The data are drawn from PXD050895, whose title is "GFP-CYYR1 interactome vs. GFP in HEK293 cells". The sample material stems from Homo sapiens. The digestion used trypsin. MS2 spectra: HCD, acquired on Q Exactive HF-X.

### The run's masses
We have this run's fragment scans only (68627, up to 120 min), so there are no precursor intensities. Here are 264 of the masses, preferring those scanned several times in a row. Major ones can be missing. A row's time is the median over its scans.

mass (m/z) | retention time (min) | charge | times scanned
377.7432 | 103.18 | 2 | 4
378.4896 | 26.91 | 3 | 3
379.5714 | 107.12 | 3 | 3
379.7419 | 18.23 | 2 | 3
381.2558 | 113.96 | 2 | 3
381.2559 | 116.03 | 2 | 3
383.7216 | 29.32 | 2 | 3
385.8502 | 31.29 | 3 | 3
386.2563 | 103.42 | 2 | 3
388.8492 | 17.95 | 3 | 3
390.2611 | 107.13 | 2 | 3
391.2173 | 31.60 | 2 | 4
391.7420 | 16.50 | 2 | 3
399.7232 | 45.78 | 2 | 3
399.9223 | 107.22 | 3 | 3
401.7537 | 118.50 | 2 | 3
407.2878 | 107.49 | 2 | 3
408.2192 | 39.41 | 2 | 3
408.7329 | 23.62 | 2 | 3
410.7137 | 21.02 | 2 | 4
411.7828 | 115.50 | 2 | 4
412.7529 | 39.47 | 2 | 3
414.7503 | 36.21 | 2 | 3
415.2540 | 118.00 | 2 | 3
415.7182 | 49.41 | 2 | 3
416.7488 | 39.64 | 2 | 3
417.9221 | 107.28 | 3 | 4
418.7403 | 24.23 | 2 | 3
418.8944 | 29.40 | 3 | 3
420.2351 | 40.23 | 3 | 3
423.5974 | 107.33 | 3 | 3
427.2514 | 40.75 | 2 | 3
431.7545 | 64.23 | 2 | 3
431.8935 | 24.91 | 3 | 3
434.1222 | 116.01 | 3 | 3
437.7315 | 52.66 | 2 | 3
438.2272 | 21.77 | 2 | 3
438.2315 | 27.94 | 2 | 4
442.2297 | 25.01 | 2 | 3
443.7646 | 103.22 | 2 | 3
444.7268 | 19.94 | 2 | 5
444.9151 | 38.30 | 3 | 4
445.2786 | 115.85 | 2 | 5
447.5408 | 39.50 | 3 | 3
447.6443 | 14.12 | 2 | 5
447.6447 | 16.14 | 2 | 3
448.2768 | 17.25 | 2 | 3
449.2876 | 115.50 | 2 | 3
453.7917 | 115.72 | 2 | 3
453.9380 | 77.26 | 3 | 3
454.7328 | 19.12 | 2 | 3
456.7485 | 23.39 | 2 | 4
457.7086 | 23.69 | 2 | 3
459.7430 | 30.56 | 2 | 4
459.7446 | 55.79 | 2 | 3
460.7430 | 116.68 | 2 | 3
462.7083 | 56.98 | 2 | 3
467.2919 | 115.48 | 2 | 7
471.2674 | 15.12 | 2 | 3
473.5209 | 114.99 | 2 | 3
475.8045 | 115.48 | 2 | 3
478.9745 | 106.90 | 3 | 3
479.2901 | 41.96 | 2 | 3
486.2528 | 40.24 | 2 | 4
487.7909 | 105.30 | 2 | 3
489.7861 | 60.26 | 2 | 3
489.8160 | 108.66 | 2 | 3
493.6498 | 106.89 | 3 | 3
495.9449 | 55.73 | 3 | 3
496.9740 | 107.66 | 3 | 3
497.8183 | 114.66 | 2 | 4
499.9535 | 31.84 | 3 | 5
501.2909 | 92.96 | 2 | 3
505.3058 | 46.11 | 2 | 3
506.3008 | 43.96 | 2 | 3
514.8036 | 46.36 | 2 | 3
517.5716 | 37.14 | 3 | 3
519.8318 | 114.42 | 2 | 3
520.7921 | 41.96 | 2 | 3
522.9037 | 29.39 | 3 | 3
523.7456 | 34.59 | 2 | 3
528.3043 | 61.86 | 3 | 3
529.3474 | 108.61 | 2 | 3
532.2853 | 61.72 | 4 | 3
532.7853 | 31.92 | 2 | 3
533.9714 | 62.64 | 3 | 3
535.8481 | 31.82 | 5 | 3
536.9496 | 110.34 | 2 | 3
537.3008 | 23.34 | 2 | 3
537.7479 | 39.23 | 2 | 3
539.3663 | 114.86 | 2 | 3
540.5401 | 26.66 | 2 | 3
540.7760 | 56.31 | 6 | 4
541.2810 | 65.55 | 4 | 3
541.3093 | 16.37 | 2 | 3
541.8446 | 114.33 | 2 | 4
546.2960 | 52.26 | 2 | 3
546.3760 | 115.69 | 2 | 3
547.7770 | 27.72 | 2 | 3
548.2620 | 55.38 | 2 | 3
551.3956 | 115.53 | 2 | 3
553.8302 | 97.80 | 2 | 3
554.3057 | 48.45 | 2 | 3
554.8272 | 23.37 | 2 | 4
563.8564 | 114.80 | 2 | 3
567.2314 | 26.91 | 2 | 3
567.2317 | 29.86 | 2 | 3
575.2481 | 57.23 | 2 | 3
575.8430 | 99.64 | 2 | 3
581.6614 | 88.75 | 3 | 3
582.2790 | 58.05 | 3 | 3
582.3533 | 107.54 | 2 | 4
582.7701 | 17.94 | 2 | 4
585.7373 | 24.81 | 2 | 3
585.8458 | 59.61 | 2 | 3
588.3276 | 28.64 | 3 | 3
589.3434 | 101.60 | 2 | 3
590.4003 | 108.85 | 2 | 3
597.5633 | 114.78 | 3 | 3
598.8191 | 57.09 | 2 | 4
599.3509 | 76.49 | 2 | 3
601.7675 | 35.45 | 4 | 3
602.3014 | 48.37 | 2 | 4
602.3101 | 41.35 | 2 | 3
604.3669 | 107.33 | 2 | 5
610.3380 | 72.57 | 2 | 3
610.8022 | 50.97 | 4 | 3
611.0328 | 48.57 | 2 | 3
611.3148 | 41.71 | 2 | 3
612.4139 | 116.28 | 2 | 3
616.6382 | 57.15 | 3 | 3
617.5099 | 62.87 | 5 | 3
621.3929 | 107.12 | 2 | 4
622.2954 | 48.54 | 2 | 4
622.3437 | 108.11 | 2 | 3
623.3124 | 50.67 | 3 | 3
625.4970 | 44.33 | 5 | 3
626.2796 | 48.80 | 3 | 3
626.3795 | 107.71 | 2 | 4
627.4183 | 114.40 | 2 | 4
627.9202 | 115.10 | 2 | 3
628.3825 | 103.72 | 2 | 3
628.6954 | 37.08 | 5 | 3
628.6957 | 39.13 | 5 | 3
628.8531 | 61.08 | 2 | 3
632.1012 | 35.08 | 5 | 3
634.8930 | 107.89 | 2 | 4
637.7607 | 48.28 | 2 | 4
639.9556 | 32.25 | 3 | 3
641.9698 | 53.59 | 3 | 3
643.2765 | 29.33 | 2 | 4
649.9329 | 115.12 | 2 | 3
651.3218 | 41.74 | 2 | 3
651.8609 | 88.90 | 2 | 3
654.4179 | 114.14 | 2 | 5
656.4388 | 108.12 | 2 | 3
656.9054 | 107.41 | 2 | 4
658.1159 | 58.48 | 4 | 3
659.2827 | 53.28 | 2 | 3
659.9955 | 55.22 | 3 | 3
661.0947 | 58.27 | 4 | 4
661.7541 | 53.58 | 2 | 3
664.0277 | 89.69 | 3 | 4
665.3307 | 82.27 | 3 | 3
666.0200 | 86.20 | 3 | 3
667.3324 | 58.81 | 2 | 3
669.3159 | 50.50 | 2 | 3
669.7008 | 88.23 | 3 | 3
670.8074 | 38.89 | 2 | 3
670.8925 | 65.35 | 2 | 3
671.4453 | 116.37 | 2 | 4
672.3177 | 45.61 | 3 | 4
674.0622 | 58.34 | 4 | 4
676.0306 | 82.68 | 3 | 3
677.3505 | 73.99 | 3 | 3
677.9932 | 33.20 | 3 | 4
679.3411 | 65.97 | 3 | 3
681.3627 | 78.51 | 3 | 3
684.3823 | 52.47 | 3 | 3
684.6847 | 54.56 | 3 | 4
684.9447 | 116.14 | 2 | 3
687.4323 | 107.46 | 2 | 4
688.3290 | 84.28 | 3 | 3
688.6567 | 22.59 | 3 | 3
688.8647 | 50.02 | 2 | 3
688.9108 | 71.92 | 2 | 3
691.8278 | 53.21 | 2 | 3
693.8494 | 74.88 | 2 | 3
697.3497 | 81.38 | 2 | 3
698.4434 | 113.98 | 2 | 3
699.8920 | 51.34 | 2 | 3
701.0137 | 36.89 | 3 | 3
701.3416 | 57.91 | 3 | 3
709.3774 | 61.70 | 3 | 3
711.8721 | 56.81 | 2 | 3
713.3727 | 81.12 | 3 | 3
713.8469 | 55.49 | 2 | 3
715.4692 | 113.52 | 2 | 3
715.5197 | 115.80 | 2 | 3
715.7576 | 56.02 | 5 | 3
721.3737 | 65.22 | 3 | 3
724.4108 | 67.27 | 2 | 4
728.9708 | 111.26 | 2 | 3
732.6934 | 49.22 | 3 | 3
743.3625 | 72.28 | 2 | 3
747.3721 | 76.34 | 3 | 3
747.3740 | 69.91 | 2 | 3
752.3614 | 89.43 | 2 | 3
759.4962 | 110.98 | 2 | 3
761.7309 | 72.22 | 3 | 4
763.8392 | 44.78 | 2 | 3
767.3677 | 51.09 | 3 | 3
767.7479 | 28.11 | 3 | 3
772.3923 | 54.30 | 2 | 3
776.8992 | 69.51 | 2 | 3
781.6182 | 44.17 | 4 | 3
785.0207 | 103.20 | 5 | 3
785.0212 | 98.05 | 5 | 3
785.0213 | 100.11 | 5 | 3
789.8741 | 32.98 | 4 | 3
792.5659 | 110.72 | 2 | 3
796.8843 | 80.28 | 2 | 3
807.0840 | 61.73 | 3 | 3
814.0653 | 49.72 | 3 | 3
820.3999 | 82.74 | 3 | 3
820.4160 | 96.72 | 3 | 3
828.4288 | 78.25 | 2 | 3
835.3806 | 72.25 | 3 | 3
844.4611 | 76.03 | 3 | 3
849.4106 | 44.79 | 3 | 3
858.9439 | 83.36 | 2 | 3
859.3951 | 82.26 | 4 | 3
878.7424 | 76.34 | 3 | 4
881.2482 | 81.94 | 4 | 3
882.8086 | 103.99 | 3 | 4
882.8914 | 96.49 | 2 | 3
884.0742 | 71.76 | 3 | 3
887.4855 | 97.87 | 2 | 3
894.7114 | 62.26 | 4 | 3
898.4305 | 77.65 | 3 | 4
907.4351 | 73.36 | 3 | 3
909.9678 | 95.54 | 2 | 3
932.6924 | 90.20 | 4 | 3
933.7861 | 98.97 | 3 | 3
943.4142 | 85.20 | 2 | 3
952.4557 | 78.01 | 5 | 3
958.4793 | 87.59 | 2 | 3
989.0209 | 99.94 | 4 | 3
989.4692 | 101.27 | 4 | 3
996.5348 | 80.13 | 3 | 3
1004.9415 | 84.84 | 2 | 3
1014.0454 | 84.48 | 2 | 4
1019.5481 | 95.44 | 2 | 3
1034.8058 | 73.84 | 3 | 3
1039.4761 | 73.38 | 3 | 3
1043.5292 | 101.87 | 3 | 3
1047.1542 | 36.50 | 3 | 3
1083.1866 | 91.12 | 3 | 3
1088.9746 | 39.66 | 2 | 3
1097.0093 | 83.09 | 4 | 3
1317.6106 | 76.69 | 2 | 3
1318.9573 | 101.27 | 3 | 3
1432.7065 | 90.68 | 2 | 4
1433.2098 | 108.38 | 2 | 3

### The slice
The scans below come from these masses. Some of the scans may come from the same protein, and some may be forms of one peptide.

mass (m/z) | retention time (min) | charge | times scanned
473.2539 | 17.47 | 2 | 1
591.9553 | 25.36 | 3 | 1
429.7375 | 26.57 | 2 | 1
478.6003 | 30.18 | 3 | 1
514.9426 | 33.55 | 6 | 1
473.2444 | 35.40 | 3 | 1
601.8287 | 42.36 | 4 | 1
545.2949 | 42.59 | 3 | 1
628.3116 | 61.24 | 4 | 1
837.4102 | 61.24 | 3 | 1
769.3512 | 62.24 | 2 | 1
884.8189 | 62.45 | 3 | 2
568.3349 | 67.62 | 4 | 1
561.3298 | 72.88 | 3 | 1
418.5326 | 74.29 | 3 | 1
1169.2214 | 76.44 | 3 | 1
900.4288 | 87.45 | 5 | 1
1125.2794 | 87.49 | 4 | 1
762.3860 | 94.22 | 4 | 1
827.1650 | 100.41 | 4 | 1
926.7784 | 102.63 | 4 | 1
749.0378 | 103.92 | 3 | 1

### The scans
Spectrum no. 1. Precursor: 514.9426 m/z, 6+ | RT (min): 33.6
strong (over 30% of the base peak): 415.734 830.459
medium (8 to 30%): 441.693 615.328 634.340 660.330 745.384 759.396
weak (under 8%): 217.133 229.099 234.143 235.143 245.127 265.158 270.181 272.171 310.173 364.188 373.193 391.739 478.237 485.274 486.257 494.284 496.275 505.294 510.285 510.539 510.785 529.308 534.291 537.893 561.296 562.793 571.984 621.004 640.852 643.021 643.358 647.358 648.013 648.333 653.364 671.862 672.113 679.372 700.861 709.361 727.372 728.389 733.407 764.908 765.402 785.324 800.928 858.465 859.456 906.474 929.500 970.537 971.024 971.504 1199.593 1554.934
Identified fragments:
| m/z | ion |
|---|---|
| 745.38 | y7 |
| 615.33 | y12(2+) |
| 373.19 | y7(2+) |
| 727.37 | y7-H2O |
| 648.33 | y6 |
| 970.54 | y18-H2O(2+) |
| 272.17 | y2 |
| 653.36 | y18(3+) |
| 971.50 | y27(3+) |
| 486.26 | y27(6+) |
| 561.30 | y5 |
| 971.02 | y18-NH3(2+) |
| 364.19 | y7-H2O(2+) |
| 571.98 | y16(3+) |
| 534.29 | y15(3+) |
| 800.93 | y15(2+) |
| 621.00 | y17(3+) |
| 679.37 | y13(2+) |
Matches: {"ATPMPSRPSTTPFIDKKPTSAKPSSTTPR": 0.90}
Further peaks fit a co-eluting peptide: VAVVGNVDAGK [z=2] - b3 270.18, y7 660.33, y8 759.40, y9 858.47, y10 929.50

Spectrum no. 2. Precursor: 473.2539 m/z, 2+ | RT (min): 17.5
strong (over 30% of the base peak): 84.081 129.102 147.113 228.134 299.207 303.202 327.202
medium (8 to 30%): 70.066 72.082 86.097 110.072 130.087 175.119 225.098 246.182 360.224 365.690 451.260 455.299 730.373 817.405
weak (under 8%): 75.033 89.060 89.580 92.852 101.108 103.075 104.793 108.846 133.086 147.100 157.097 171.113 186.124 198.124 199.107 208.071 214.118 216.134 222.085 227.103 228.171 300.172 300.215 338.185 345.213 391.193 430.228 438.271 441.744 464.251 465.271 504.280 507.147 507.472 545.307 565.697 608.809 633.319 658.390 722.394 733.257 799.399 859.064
Identified fragments:
| m/z | ion |
|---|---|
| 84.08 | immonium K-NH3 |
| 730.37 | y6 |
| 365.69 | y6(2+) |
| 175.12 | y1 |
| 86.10 | immonium L/I |
| 817.41 | y7 |
| 70.07 | immonium P |
| 216.13 | b2 |
| 504.28 | y4 |
| 198.12 | b2-H2O |
| 199.11 | b2-NH3 |
| 464.25 | parent-H2O(2+) |
| 101.11 | a1 |
| 633.32 | y5 |
| 799.40 | y7-H2O |
| 391.19 | y3 |
Matches: {"KSPEISER": 0.99}

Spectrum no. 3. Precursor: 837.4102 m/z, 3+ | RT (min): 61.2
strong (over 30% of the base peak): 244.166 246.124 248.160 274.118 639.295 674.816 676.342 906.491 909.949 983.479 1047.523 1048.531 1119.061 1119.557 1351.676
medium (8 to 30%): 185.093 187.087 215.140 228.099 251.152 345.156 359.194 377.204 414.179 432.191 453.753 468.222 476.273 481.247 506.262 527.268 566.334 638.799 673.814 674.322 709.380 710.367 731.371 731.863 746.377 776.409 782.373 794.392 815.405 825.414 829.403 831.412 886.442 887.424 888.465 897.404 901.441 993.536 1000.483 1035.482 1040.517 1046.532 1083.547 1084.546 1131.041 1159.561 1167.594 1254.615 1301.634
Identified fragments:
| m/z | ion |
|---|---|
| 274.12 | b2 |
| 246.12 | a2 |
| 906.49 | y8 |
| 1351.68 | y13 |
| 248.16 | y2 |
| 1119.56 | y21(2+) isotope |
| 676.34 | y13(2+) |
| 909.95 | y17(2+) |
| 983.48 | y18(2+) |
| 1119.06 | y21(2+) |
| 345.16 | b3 |
| 710.37 | y6 |
| 674.32 | b6-H2O |
| 829.40 | b7 |
| 1159.56 | b10 |
| 888.47 | y8-H2O |
| 1083.55 | y20(2+) |
| 527.27 | b5-H2O |
| 993.54 | y9 |
| 359.19 | y3-H2O |
| 831.41 | parent-H2O(3+) |
| 414.18 | b4-H2O |
| 746.38 | y21(3+) |
| 731.37 | y14-H2O(2+) |
| 432.19 | b4 |
| 476.27 | y4 |
| 731.86 | y14-NH3(2+) |
| 377.20 | y3 |
| 453.75 | y8(2+) |
| 901.44 | y17-NH3(2+) |
| 1254.62 | y12 |
| 1167.59 | y11 |
| 468.22 | HDSK internal |
| 185.09 | PS internal |
Matches: {"SWASLFHDSKPSSSSPVAYVETK": 0.99}

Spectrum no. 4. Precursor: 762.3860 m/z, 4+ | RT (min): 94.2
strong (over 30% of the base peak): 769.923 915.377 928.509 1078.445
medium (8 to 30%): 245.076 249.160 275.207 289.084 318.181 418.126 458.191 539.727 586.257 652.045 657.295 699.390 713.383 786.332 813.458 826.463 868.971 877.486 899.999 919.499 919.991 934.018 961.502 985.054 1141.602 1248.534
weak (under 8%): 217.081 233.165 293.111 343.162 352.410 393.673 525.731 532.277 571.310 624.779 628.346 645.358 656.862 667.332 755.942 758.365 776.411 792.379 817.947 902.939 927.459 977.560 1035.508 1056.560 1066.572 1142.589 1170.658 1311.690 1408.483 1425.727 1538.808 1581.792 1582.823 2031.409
Identified fragments:
| m/z | ion |
|---|---|
| 928.51 | y16(2+) |
| 915.38 | b8 |
| 1078.45 | b9 |
| 769.92 | y13(2+) |
| 826.46 | y14(2+) |
| 245.08 | ED internal |
| 713.38 | y12(2+) |
| 786.33 | b7 |
| 985.05 | y17(2+) |
| 318.18 | LGF internal |
| 900.00 | y15(2+) |
| 458.19 | b8(2+) |
| 539.73 | b9(2+) |
| 919.99 | y16-NH3(2+) |
| 657.30 | b6 |
| 1141.60 | y9 |
| 1248.53 | b11 |
| 919.50 | y16-H2O(2+) |
| 586.26 | b5 |
| 275.21 | y2 |
| 1066.57 | y18(2+) |
| 1311.69 | y11 |
| 624.78 | b11(2+) |
| 393.67 | b7(2+) |
| 1425.73 | y12 |
| 217.08 | ED-CO internal |
| 571.31 | y9(2+) |
| 1538.81 | y13 |
| 293.11 | EY internal |
| 817.95 | y14-NH3(2+) |
Matches: {"GRQEDAEEYLGFILNGLHEEMLNLKK": 0.99}

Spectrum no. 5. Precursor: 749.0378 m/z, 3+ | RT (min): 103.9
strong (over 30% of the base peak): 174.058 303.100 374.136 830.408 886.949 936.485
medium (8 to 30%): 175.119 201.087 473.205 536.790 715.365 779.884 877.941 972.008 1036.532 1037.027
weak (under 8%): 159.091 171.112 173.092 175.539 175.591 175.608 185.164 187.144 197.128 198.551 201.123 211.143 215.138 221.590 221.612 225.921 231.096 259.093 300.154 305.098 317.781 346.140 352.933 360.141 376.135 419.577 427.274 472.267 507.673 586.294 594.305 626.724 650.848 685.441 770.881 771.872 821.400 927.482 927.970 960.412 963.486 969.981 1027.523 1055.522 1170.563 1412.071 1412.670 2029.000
Identified fragments:
| m/z | ion |
|---|---|
| 886.95 | y14(2+) |
| 374.14 | b3 |
| 303.10 | b2 |
| 830.41 | y13(2+) |
| 936.49 | y15(2+) |
| 174.06 | b1 |
| 972.01 | y16(2+) |
| 779.88 | y12(2+) |
| 536.79 | y8(2+) |
| 473.21 | b4 |
| 1037.03 | y17(2+) isotope |
| 715.37 | y11(2+) |
| 1036.53 | y17(2+) |
| 877.94 | y14-H2O(2+) |
| 175.12 | y1 |
| 201.09 | EA internal |
| 650.85 | y10(2+) |
| 173.09 | EA-CO internal |
| 300.15 | EAV internal |
| 927.97 | y15-NH3(2+) |
| 594.31 | y9(2+) |
| 963.49 | y16-NH3(2+) |
| 215.14 | LT internal |
| 346.14 | a3 |
| 1027.52 | y17-H2O(2+) |
| 927.48 | y15-H2O(2+) |
| 171.11 | AV internal |
| 187.14 | LT-CO internal |
| 197.13 | LT-H2O internal |
| 231.10 | TE internal |
| 1170.56 | y9-NH3 |
| 770.88 | y12-H2O(2+) |
| 821.40 | y13-H2O(2+) |
| 360.14 | TEE internal |
| 259.09 | EE internal |
| 685.44 | y5 |
| 586.29 | b5 |
| 427.27 | y3-NH3 |
| 472.27 | y7(2+) |
Matches: {"[Acetyl]-MEAVLTEELDEEEQLLRR": 0.99}

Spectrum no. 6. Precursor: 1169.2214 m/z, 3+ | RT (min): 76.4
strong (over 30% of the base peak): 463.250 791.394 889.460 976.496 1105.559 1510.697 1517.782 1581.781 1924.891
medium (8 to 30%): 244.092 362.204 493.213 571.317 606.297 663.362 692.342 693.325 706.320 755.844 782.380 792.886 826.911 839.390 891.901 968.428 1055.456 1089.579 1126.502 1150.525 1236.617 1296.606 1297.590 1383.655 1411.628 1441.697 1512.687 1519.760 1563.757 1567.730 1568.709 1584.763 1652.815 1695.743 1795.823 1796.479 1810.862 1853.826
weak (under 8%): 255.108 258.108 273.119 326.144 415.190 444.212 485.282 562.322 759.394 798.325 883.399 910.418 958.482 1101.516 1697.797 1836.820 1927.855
Identified fragments:
| m/z | ion |
|---|---|
| 1581.78 | y15 |
| 791.39 | y15(2+) |
| 976.50 | y10 |
| 889.46 | y9 |
| 1924.89 | b19 |
| 1510.70 | b14 |
| 1517.78 | y15-CH4SO |
| 463.25 | y5 |
| 1089.58 | y11 |
| 968.43 | b9 |
| 1411.63 | b13 |
| 1236.62 | y12 |
| 826.91 | y16(2+) |
| 493.21 | PTFM[Oxidation] internal |
| 1296.61 | b12 |
| 706.32 | b13(2+) |
| 1652.82 | y16 |
| 606.30 | PTFM[Oxidation]I internal |
| 839.39 | b8 |
| 362.20 | y4 |
| 1567.73 | b15 |
| 1055.46 | b10 |
| 1150.53 | b11-H2O |
| 1853.83 | b18 |
| 693.33 | PTFM[Oxidation]IS internal |
| 755.84 | b14(2+) |
| 244.09 | QD internal |
| 782.38 | y15-H2O(2+) |
| 663.36 | y7 |
| 692.34 | y13(2+) |
| 891.90 | b17(2+) |
| 1563.76 | y15-H2O |
| 1810.86 | y18 |
| 255.11 | GQS-H2O internal |
| 1836.82 | b18-NH3 |
| 444.21 | SLQD internal |
| 883.40 | b17-NH3(2+) |
| 759.39 | y15-CH4SO(2+) |
| 562.32 | y6 |
| 273.12 | GQS internal |
| 958.48 | y10-H2O |
Matches: {"GISEDSHLESLQDVGQSAAPTFM[Oxidation]ISPETVTGTGK": 0.99}

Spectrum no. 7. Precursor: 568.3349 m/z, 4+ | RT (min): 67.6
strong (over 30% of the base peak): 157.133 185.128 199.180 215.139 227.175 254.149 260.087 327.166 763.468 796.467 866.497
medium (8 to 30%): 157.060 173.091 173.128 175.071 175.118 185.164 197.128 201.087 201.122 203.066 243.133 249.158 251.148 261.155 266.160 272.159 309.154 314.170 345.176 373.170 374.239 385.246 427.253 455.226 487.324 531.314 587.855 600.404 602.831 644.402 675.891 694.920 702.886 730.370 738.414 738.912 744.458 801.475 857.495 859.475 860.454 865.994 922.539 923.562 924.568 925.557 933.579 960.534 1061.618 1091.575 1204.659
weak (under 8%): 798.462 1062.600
Identified fragments:
| m/z | ion |
|---|---|
| 796.47 | y7 |
| 185.13 | b2 |
| 157.13 | a2 |
| 866.50 | y15(2+) isotope |
| 694.92 | y12(2+) |
| 865.99 | y15(2+) |
| 801.48 | y14(2+) |
| 314.17 | b3 |
| 922.54 | y16(2+) |
| 924.57 | y8 |
| 1061.62 | y9 |
| 644.40 | y11(2+) |
| 744.46 | y13(2+) |
| 427.25 | b4 |
| 531.31 | y9(2+) |
| 175.12 | y1 |
| 587.86 | y10(2+) |
Matches: {"IAELLENVTLIHKPVSLQPR": 0.99}
Further peaks fit a co-eluting peptide: SDGIYIINLK [z=2] - b2 203.07, b3 260.09, b4 373.17, y3 374.24, y4 487.32, y5 600.40, y6 763.47, y8 933.58

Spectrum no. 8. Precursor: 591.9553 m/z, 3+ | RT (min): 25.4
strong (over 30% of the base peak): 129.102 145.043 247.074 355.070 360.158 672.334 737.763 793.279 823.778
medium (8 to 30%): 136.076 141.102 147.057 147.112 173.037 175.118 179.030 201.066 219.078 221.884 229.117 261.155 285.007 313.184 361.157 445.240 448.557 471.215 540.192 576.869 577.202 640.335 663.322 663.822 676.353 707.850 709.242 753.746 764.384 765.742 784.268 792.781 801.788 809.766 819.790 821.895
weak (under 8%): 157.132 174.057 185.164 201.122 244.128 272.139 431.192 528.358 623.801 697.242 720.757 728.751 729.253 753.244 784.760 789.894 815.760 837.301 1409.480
Identified fragments:
| m/z | ion |
|---|---|
| 129.10 | y1-H2O |
| 672.33 | y12(2+) |
| 247.07 | b2 |
| 360.16 | b3 |
| 707.85 | y13(2+) |
| 640.34 | y12-CH4SO(2+) |
| 261.16 | y2 |
| 219.08 | a2 |
| 764.38 | y14(2+) |
| 821.90 | y15(2+) |
| 147.11 | y1 |
| 663.82 | y12-NH3(2+) |
| 663.32 | y12-H2O(2+) |
| 313.18 | PSK internal |
| 623.80 | y11(2+) |
| 431.19 | b4 |
| 244.13 | y2-NH3 |
Matches: {"MDLAPSKDM[Oxidation]GPPKENK": 0.90}

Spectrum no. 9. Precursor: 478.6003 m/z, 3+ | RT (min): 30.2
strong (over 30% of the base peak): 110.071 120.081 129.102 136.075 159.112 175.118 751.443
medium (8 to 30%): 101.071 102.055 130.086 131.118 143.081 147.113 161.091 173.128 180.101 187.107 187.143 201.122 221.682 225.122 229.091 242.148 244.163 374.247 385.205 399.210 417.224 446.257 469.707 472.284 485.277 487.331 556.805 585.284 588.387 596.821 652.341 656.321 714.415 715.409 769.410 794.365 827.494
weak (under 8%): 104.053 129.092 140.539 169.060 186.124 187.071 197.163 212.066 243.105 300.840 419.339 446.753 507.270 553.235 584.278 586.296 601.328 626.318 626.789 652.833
Identified fragments:
| m/z | ion |
|---|---|
| 136.08 | immonium Y |
| 175.12 | y1 |
| 751.44 | y6 |
| 588.39 | y5 |
| 242.15 | b2 |
| 225.12 | b2-NH3 |
| 374.25 | y3 |
| 487.33 | y4 |
| 652.34 | y11-NH3(2+) |
| 101.07 | immonium Q |
| 596.82 | y10(2+) |
| 584.28 | b5 |
Matches: {"LQNNNVYTIAKR": 0.99}

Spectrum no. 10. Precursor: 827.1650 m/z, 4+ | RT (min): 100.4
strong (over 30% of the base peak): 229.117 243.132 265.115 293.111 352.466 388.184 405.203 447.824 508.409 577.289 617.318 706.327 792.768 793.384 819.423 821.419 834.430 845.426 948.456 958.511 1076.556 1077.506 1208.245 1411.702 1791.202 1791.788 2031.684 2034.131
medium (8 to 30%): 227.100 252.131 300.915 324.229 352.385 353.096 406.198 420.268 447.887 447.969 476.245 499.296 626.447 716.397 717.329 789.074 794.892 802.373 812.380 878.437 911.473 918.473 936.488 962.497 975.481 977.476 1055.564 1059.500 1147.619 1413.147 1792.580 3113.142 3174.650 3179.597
Identified fragments:
| m/z | ion |
|---|---|
| 706.33 | y6 |
| 293.11 | b2 |
| 1077.51 | y9 |
| 577.29 | y5 |
| 948.46 | y8 |
| 388.18 | b3-H2O |
| 819.42 | y7 |
| 265.12 | a2 |
| 405.20 | y3 |
| 406.20 | b3 |
| 1059.50 | y9-H2O |
| 476.25 | y4 |
| 802.37 | y7-NH3 |
Matches: {"EYLVSLINAHSLDPATLYEVEELETATER": 0.90}

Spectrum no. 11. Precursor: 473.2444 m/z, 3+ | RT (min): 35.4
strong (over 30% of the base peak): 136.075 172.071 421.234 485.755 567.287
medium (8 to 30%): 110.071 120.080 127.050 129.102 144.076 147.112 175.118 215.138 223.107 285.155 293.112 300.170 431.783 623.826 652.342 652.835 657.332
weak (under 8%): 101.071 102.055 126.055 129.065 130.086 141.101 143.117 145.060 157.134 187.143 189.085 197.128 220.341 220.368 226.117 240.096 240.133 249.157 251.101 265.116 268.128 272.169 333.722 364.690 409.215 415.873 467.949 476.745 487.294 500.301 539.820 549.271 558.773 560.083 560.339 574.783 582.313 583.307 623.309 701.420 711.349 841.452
Identified fragments:
| m/z | ion |
|---|---|
| 567.29 | y9(2+) |
| 136.08 | immonium Y |
| 172.07 | b2 |
| 485.76 | y8(2+) |
| 421.23 | y7(2+) |
| 285.16 | b3 |
| 623.83 | y10(2+) |
| 652.34 | y11(2+) |
| 175.12 | y1 |
| 144.08 | a2 |
| 300.17 | y5(2+) |
| 293.11 | YE internal |
| 265.12 | YE-CO internal |
| 476.75 | y8-H2O(2+) |
| 102.06 | immonium E |
| 364.69 | y6(2+) |
| 272.17 | y2 |
| 558.77 | y9-NH3(2+) |
| 268.13 | b3-NH3 |
| 711.35 | y6-NH3 |
| 582.31 | y5-NH3 |
| 841.45 | y7 |
Matches: {"NGLYEIENGRPR": 0.99}

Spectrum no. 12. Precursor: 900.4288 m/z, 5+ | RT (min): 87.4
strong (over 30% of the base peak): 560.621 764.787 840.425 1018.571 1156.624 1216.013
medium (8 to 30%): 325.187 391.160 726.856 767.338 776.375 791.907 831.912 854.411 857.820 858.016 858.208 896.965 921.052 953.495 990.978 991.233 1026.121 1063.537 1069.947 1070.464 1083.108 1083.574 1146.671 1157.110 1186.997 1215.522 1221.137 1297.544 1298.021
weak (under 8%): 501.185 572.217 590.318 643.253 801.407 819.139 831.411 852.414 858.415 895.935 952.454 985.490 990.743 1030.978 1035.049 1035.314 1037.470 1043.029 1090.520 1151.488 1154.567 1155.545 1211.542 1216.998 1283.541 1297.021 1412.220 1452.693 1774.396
Identified fragments:
| m/z | ion |
|---|---|
| 840.43 | y15(2+) |
| 560.62 | y15(3+) |
| 1216.01 | b20(2+) isotope |
| 896.97 | y16(2+) |
| 1215.52 | b20(2+) |
| 791.91 | y14(2+) |
| 1069.95 | b17(2+) |
| 953.50 | y17(2+) |
| 767.34 | b6 |
| 1063.54 | y19(2+) |
| 831.91 | y15-NH3(2+) |
| 1187.00 | b19(2+) |
| 1151.49 | b18(2+) |
| 1035.05 | y18(2+) |
| 590.32 | y5 |
| 1297.02 | b21(2+) |
| 831.41 | y15-H2O(2+) |
| 852.41 | y7 |
Matches: {"[Gln->pyro-Glu]-QHEEFIWLHDSFVENEDYAGYIIPPAPPRPDFDASREK": 0.90}

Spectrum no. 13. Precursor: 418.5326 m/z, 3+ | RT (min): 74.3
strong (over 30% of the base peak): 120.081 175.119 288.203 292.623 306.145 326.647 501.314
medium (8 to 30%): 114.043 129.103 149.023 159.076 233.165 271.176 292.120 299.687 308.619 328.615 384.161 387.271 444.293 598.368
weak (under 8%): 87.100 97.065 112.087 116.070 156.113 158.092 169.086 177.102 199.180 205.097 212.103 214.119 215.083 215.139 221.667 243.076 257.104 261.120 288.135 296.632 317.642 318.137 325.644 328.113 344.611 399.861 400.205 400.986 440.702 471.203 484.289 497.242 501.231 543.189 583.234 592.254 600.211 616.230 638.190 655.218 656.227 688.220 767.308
Identified fragments: no assignments
Matches: unknown

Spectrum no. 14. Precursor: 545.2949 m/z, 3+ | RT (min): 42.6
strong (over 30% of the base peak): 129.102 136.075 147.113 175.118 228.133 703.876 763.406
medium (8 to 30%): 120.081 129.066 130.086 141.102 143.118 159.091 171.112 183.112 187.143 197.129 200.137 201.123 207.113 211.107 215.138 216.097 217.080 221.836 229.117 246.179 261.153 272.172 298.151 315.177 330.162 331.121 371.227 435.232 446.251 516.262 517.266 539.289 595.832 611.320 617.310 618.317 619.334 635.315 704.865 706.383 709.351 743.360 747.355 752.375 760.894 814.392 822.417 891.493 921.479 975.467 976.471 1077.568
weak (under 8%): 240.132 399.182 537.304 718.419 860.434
Identified fragments:
| m/z | ion |
|---|---|
| 129.10 | y1-H2O |
| 763.41 | y6 |
| 703.88 | y11(2+) |
| 147.11 | y1 |
| 228.13 | b2 |
| 159.09 | immonium W |
| 760.89 | y12(2+) |
| 120.08 | immonium F |
| 211.11 | b2-NH3 |
| 130.09 | y1-NH3 |
| 752.38 | y12-NH3(2+) |
| 539.29 | y8(2+) |
| 330.16 | SEL internal |
| 446.25 | y7(2+) |
| 891.49 | y7 |
| 200.14 | a2 |
| 1077.57 | y8 |
| 743.36 | b6 |
| 595.83 | y9(2+) |
| 331.12 | NSE internal |
| 537.30 | y4 |
Matches: {"LNSELWKPESFRK": 0.99}

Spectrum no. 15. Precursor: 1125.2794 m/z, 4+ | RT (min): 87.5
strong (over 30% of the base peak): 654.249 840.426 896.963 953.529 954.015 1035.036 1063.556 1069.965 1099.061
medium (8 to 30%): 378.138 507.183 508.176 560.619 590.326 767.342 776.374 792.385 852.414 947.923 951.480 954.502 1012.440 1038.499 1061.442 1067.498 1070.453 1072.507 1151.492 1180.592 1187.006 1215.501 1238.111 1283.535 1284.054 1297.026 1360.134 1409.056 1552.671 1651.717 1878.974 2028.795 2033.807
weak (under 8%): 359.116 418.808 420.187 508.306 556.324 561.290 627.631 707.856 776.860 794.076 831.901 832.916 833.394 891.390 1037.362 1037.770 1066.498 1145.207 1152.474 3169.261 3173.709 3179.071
Same neutral mass as scan 12, at another charge and at about the same time. Shared peaks include that scan's b21(2+), y5, y7, y15(2+), y15(3+), y16(2+), y18(2+) and y19(2+).
Identified fragments:
| m/z | ion |
|---|---|
| 840.43 | y15(2+) |
| 1063.56 | y19(2+) |
| 896.96 | y16(2+) |
| 1099.06 | y20(2+) |
| 953.53 | y17(2+) |
| 1069.97 | b17(2+) |
| 654.25 | b5 |
| 1035.04 | y18(2+) |
| 767.34 | b6 |
| 507.18 | b4 |
| 1180.59 | y21(2+) |
| 590.33 | y5 |
| 947.92 | b15(2+) |
| 1215.50 | b20(2+) |
| 1151.49 | b18(2+) |
| 1238.11 | y22(2+) |
| 1061.44 | b17-NH3(2+) |
| 1187.01 | b19(2+) |
| 852.41 | y7 |
| 1552.67 | b12 |
| 1297.03 | b21(2+) |
| 1067.50 | b8 isotope |
| 560.62 | y15(3+) |
| 1012.44 | b16(2+) |
| 378.14 | b3 |
| 1038.50 | a8 |
| 1066.50 | b8 |
| 831.90 | y15-NH3(2+) |
| 776.86 | b12(2+) |
| 707.86 | y12(2+) |
| 359.12 | NED internal |
Matches: {"[Gln->pyro-Glu]-QHEEFIWLHDSFVENEDYAGYIIPPAPPRPDFDASREK": 0.90}

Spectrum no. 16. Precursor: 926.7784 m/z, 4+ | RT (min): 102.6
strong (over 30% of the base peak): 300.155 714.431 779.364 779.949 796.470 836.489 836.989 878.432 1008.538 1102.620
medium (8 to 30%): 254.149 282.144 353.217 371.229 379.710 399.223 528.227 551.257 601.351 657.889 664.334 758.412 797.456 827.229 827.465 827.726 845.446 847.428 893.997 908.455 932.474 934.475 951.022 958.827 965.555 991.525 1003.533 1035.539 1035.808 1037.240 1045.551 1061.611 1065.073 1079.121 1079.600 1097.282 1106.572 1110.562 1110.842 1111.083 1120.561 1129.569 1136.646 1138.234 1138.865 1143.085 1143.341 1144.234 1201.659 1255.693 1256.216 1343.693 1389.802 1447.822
Identified fragments:
| m/z | ion |
|---|---|
| 1102.62 | y30(3+) |
| 300.16 | b3 |
| 796.47 | y7 |
| 528.23 | PVSED internal |
| 371.23 | a4 |
| 1061.61 | y9 |
| 1037.24 | y28(3+) |
| 399.22 | b4 |
| 282.14 | b3-H2O |
| 1079.12 | y19(2+) |
Matches: {"EGLVPVSEDPVAIKIAELLENVTLIHKPVSLQPR": 0.60}

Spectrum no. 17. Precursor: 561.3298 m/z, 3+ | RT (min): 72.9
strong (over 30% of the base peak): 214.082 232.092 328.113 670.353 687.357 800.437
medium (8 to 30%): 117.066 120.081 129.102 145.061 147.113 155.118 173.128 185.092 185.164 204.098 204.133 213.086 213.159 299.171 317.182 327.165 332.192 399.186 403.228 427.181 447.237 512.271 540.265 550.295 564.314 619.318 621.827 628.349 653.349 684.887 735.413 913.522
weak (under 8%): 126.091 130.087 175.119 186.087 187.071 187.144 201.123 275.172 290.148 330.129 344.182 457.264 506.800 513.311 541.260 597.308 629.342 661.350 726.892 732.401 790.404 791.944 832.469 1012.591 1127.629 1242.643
Identified fragments:
| m/z | ion |
|---|---|
| 735.41 | y13(2+) |
| 185.16 | a2 |
| 628.35 | y11(2+) |
| 213.16 | b2 |
| 684.89 | y12(2+) |
| 175.12 | y1 |
| 726.89 | y13-NH3(2+) |
| 791.94 | y14(2+) |
Matches: {"VLTLGESWPVLVGRR": 0.90}

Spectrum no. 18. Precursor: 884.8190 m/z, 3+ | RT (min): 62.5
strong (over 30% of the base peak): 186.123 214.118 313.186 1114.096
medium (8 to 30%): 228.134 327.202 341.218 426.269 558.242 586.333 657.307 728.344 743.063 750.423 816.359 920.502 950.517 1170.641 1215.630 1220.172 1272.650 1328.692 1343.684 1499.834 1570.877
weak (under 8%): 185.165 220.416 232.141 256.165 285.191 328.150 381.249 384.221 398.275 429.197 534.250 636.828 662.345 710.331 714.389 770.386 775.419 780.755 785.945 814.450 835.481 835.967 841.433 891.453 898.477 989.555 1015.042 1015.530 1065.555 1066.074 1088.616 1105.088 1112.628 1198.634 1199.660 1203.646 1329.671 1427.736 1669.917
Identified fragments:
| m/z | ion |
|---|---|
| 1114.10 | y20(2+) |
| 313.19 | b3 |
| 214.12 | b2 |
| 186.12 | a2 |
| 1170.64 | y21(2+) |
| 1499.83 | y13 |
| 1220.17 | y22(2+) |
| 426.27 | b4 |
| 950.52 | y17(2+) |
| 1570.88 | y14 |
| 750.42 | y13(2+) |
| 558.24 | PTETE internal |
| 657.31 | PTETEV internal |
| 285.19 | a3 |
| 785.95 | y14(2+) |
| 780.76 | y21(3+) |
| 1065.56 | y19(2+) |
| 1105.09 | y20-H2O(2+) |
| 662.35 | y5 |
| 835.48 | y15(2+) |
| 398.28 | a4 |
| 1015.04 | y18(2+) |
| 1203.65 | y10 |
| 534.25 | y4 |
| 989.56 | y8 |
| 775.42 | y6 |
| 328.15 | PTE internal |
| 1669.92 | y15 |
| 429.20 | PTET internal |
| 1088.62 | y9 |
Matches: {"NVVLPTETEVAPAKDVTLLKETER": 0.99}

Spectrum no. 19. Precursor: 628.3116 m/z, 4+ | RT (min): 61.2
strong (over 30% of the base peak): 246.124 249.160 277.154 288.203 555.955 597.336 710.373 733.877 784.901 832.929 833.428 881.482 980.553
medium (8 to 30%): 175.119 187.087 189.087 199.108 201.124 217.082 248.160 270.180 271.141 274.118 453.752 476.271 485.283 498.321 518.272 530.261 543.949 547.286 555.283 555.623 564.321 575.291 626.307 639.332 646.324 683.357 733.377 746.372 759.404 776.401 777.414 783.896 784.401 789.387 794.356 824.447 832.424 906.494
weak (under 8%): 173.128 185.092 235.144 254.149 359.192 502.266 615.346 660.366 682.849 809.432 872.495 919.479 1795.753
The same neutral mass as scan 3, in a different charge state and at about the same time. The peaks in common include that scan's b2, y2, y4, y6, y8, y8(2+) and y21(3+).
Identified fragments:
| m/z | ion |
|---|---|
| 246.12 | a2 |
| 710.37 | y6 |
| 274.12 | b2 |
| 248.16 | y2 |
| 639.33 | y5 |
| 906.49 | y8 |
| 575.29 | y11-H2O(2+) |
| 832.42 | y16-H2O(2+) |
| 453.75 | y8(2+) |
| 746.37 | y21(3+) |
| 476.27 | y4 |
| 794.36 | b15-NH3(2+) |
| 783.90 | y15(2+) |
| 359.19 | y3-H2O |
| 809.43 | y7 |
Matches: {"SWASLFHDSKPSSSSPVAYVETK": 0.90}
Further peaks fit a co-eluting peptide: IYVGNLPPDIR [z=2] - y1 175.12, b2 277.15, y2 288.20, b5 547.29, y5 597.34, b6 660.37, y8 881.48, y9 980.55

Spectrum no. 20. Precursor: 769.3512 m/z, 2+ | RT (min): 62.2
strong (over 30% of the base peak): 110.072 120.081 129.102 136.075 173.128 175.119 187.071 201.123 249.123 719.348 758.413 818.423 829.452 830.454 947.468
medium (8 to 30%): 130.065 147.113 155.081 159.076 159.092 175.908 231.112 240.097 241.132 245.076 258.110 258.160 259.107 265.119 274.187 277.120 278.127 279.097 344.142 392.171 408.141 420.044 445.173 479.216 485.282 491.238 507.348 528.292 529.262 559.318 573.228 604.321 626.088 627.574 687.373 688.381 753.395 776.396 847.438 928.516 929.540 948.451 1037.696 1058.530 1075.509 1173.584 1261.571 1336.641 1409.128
Identified fragments:
| m/z | ion |
|---|---|
| 719.35 | y6 |
| 120.08 | immonium F |
| 249.12 | a2 |
| 947.47 | y8 |
| 175.12 | y1 |
| 818.42 | y7 |
| 259.11 | b2-H2O |
| 392.17 | y3 |
| 604.32 | y5 |
| 1075.51 | y9 |
| 1261.57 | y11 |
| 491.24 | y4 |
| 529.26 | y9-H2O(2+) |
| 277.12 | b2 |
| 445.17 | b4-H2O |
| 344.14 | EVD internal |
| 278.13 | y2 |
| 573.23 | b5-H2O |
Matches: {"EFGEQEVDLVNCR": 0.99}
Further peaks fit a co-eluting peptide: SLYDEVAAQGEVVR [z=2] - b2 201.12, y2 274.19, b4 479.22, y5 559.32, y6 687.37, y7 758.41, y8 829.45, y9 928.52

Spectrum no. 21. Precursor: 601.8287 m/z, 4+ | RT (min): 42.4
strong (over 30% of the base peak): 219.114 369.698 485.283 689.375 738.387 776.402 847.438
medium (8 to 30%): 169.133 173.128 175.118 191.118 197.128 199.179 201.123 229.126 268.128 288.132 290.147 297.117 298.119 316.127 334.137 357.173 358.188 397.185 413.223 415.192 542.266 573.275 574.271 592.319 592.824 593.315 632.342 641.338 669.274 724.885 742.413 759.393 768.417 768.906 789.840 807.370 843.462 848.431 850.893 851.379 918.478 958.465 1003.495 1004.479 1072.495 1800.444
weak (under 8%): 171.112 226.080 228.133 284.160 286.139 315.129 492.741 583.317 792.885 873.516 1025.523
Identified fragments:
| m/z | ion |
|---|---|
| 738.39 | y6 |
| 369.70 | y6(2+) |
| 542.27 | y4 |
| 175.12 | y1 |
| 768.42 | b16-H2O(2+) |
| 641.34 | y5 |
| 768.91 | b16-NH3(2+) |
| 632.34 | b13-NH3(2+) |
| 592.32 | b12(2+) |
| 413.22 | y3 |
| 724.89 | b15-H2O(2+) |
| 284.16 | PVS internal |
| 228.13 | b3 |
| 583.32 | b12-H2O(2+) |
| 1025.52 | y9 |
Matches: {"GVAGLRDGKEVTPVSSIPVETHR": 0.90}

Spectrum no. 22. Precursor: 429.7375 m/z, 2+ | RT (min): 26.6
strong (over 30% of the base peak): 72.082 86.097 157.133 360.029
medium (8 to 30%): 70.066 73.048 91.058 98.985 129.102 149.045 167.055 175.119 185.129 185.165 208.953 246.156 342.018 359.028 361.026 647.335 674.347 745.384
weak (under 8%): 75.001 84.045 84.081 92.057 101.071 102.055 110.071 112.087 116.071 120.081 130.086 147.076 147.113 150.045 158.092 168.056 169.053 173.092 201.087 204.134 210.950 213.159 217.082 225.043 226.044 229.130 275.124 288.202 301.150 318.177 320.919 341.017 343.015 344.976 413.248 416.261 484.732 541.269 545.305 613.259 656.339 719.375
Identified fragments: no assignments
Matches: no reliable match

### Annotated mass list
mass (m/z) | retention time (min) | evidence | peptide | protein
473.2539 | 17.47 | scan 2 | KSPEISER | KDM3A
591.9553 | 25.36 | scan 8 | MDLAPSKDM[Oxidation]GPPKENK | MAP4
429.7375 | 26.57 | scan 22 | no label | -
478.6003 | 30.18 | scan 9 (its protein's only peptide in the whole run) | LQNNNVYTIAKR | AP2B1 (rests on one peptide)
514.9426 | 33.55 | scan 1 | ATPMPSRPSTTPFIDKKPTSAKPSSTTPR | MAP4
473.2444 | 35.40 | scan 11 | NGLYEIENGRPR | NUDT9
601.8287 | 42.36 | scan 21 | GVAGLRDGKEVTPVSSIPVETHR | ATP13A1
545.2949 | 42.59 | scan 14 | LNSELWKPESFRK | KDM3A
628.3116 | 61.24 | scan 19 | SWASLFHDSKPSSSSPVAYVETK | USP10
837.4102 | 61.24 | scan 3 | SWASLFHDSKPSSSSPVAYVETK | USP10
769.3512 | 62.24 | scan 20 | EFGEQEVDLVNCR | KDM3A
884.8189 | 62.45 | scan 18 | NVVLPTETEVAPAKDVTLLKETER | MAP4
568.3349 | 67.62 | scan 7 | IAELLENVTLIHKPVSLQPR | USP10
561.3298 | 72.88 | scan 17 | VLTLGESWPVLVGRR | KDM3A
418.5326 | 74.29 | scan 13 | no label | -
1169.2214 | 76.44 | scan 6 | GISEDSHLESLQDVGQSAAPTFM[Oxidation]ISPETVTGTGK | MAP4
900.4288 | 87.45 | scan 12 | [Gln->pyro-Glu]-QHEEFIWLHDSFVENEDYAGYIIPPAPPRPDFDASREK | SNX6
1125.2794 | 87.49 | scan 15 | [Gln->pyro-Glu]-QHEEFIWLHDSFVENEDYAGYIIPPAPPRPDFDASREK | SNX6
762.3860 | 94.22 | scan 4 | GRQEDAEEYLGFILNGLHEEMLNLKK | USP10
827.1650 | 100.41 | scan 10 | EYLVSLINAHSLDPATLYEVEELETATER | RNF31
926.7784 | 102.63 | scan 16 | EGLVPVSEDPVAIKIAELLENVTLIHKPVSLQPR (uncertain) | USP10, if the peptide is right
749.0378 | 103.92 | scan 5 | [Acetyl]-MEAVLTEELDEEEQLLRR | OTUD6B

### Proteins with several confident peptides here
- Scans 1, 6, 8 and 18: 4 peptides of Microtubule-associated protein 4 (MAP4, P27816). These scans cover residues 333-356, 362-377, 600-633 and 891-919 of its 1152 residues.
- Scans 2, 14, 17 and 20: 4 peptides of Lysine-specific demethylase 3A (KDM3A, Q9Y4C1). These scans cover residues 2-16, 100-107 and 985-1010 of its 1321 residues.
- Scans 3, 4, 7 and 19: 3 peptides of Ubiquitin carboxyl-terminal hydrolase 10 (USP10, Q14694). These scans cover residues 341-363, 396-415 and 519-544 of its 798 residues. Scan 16 may belong here too.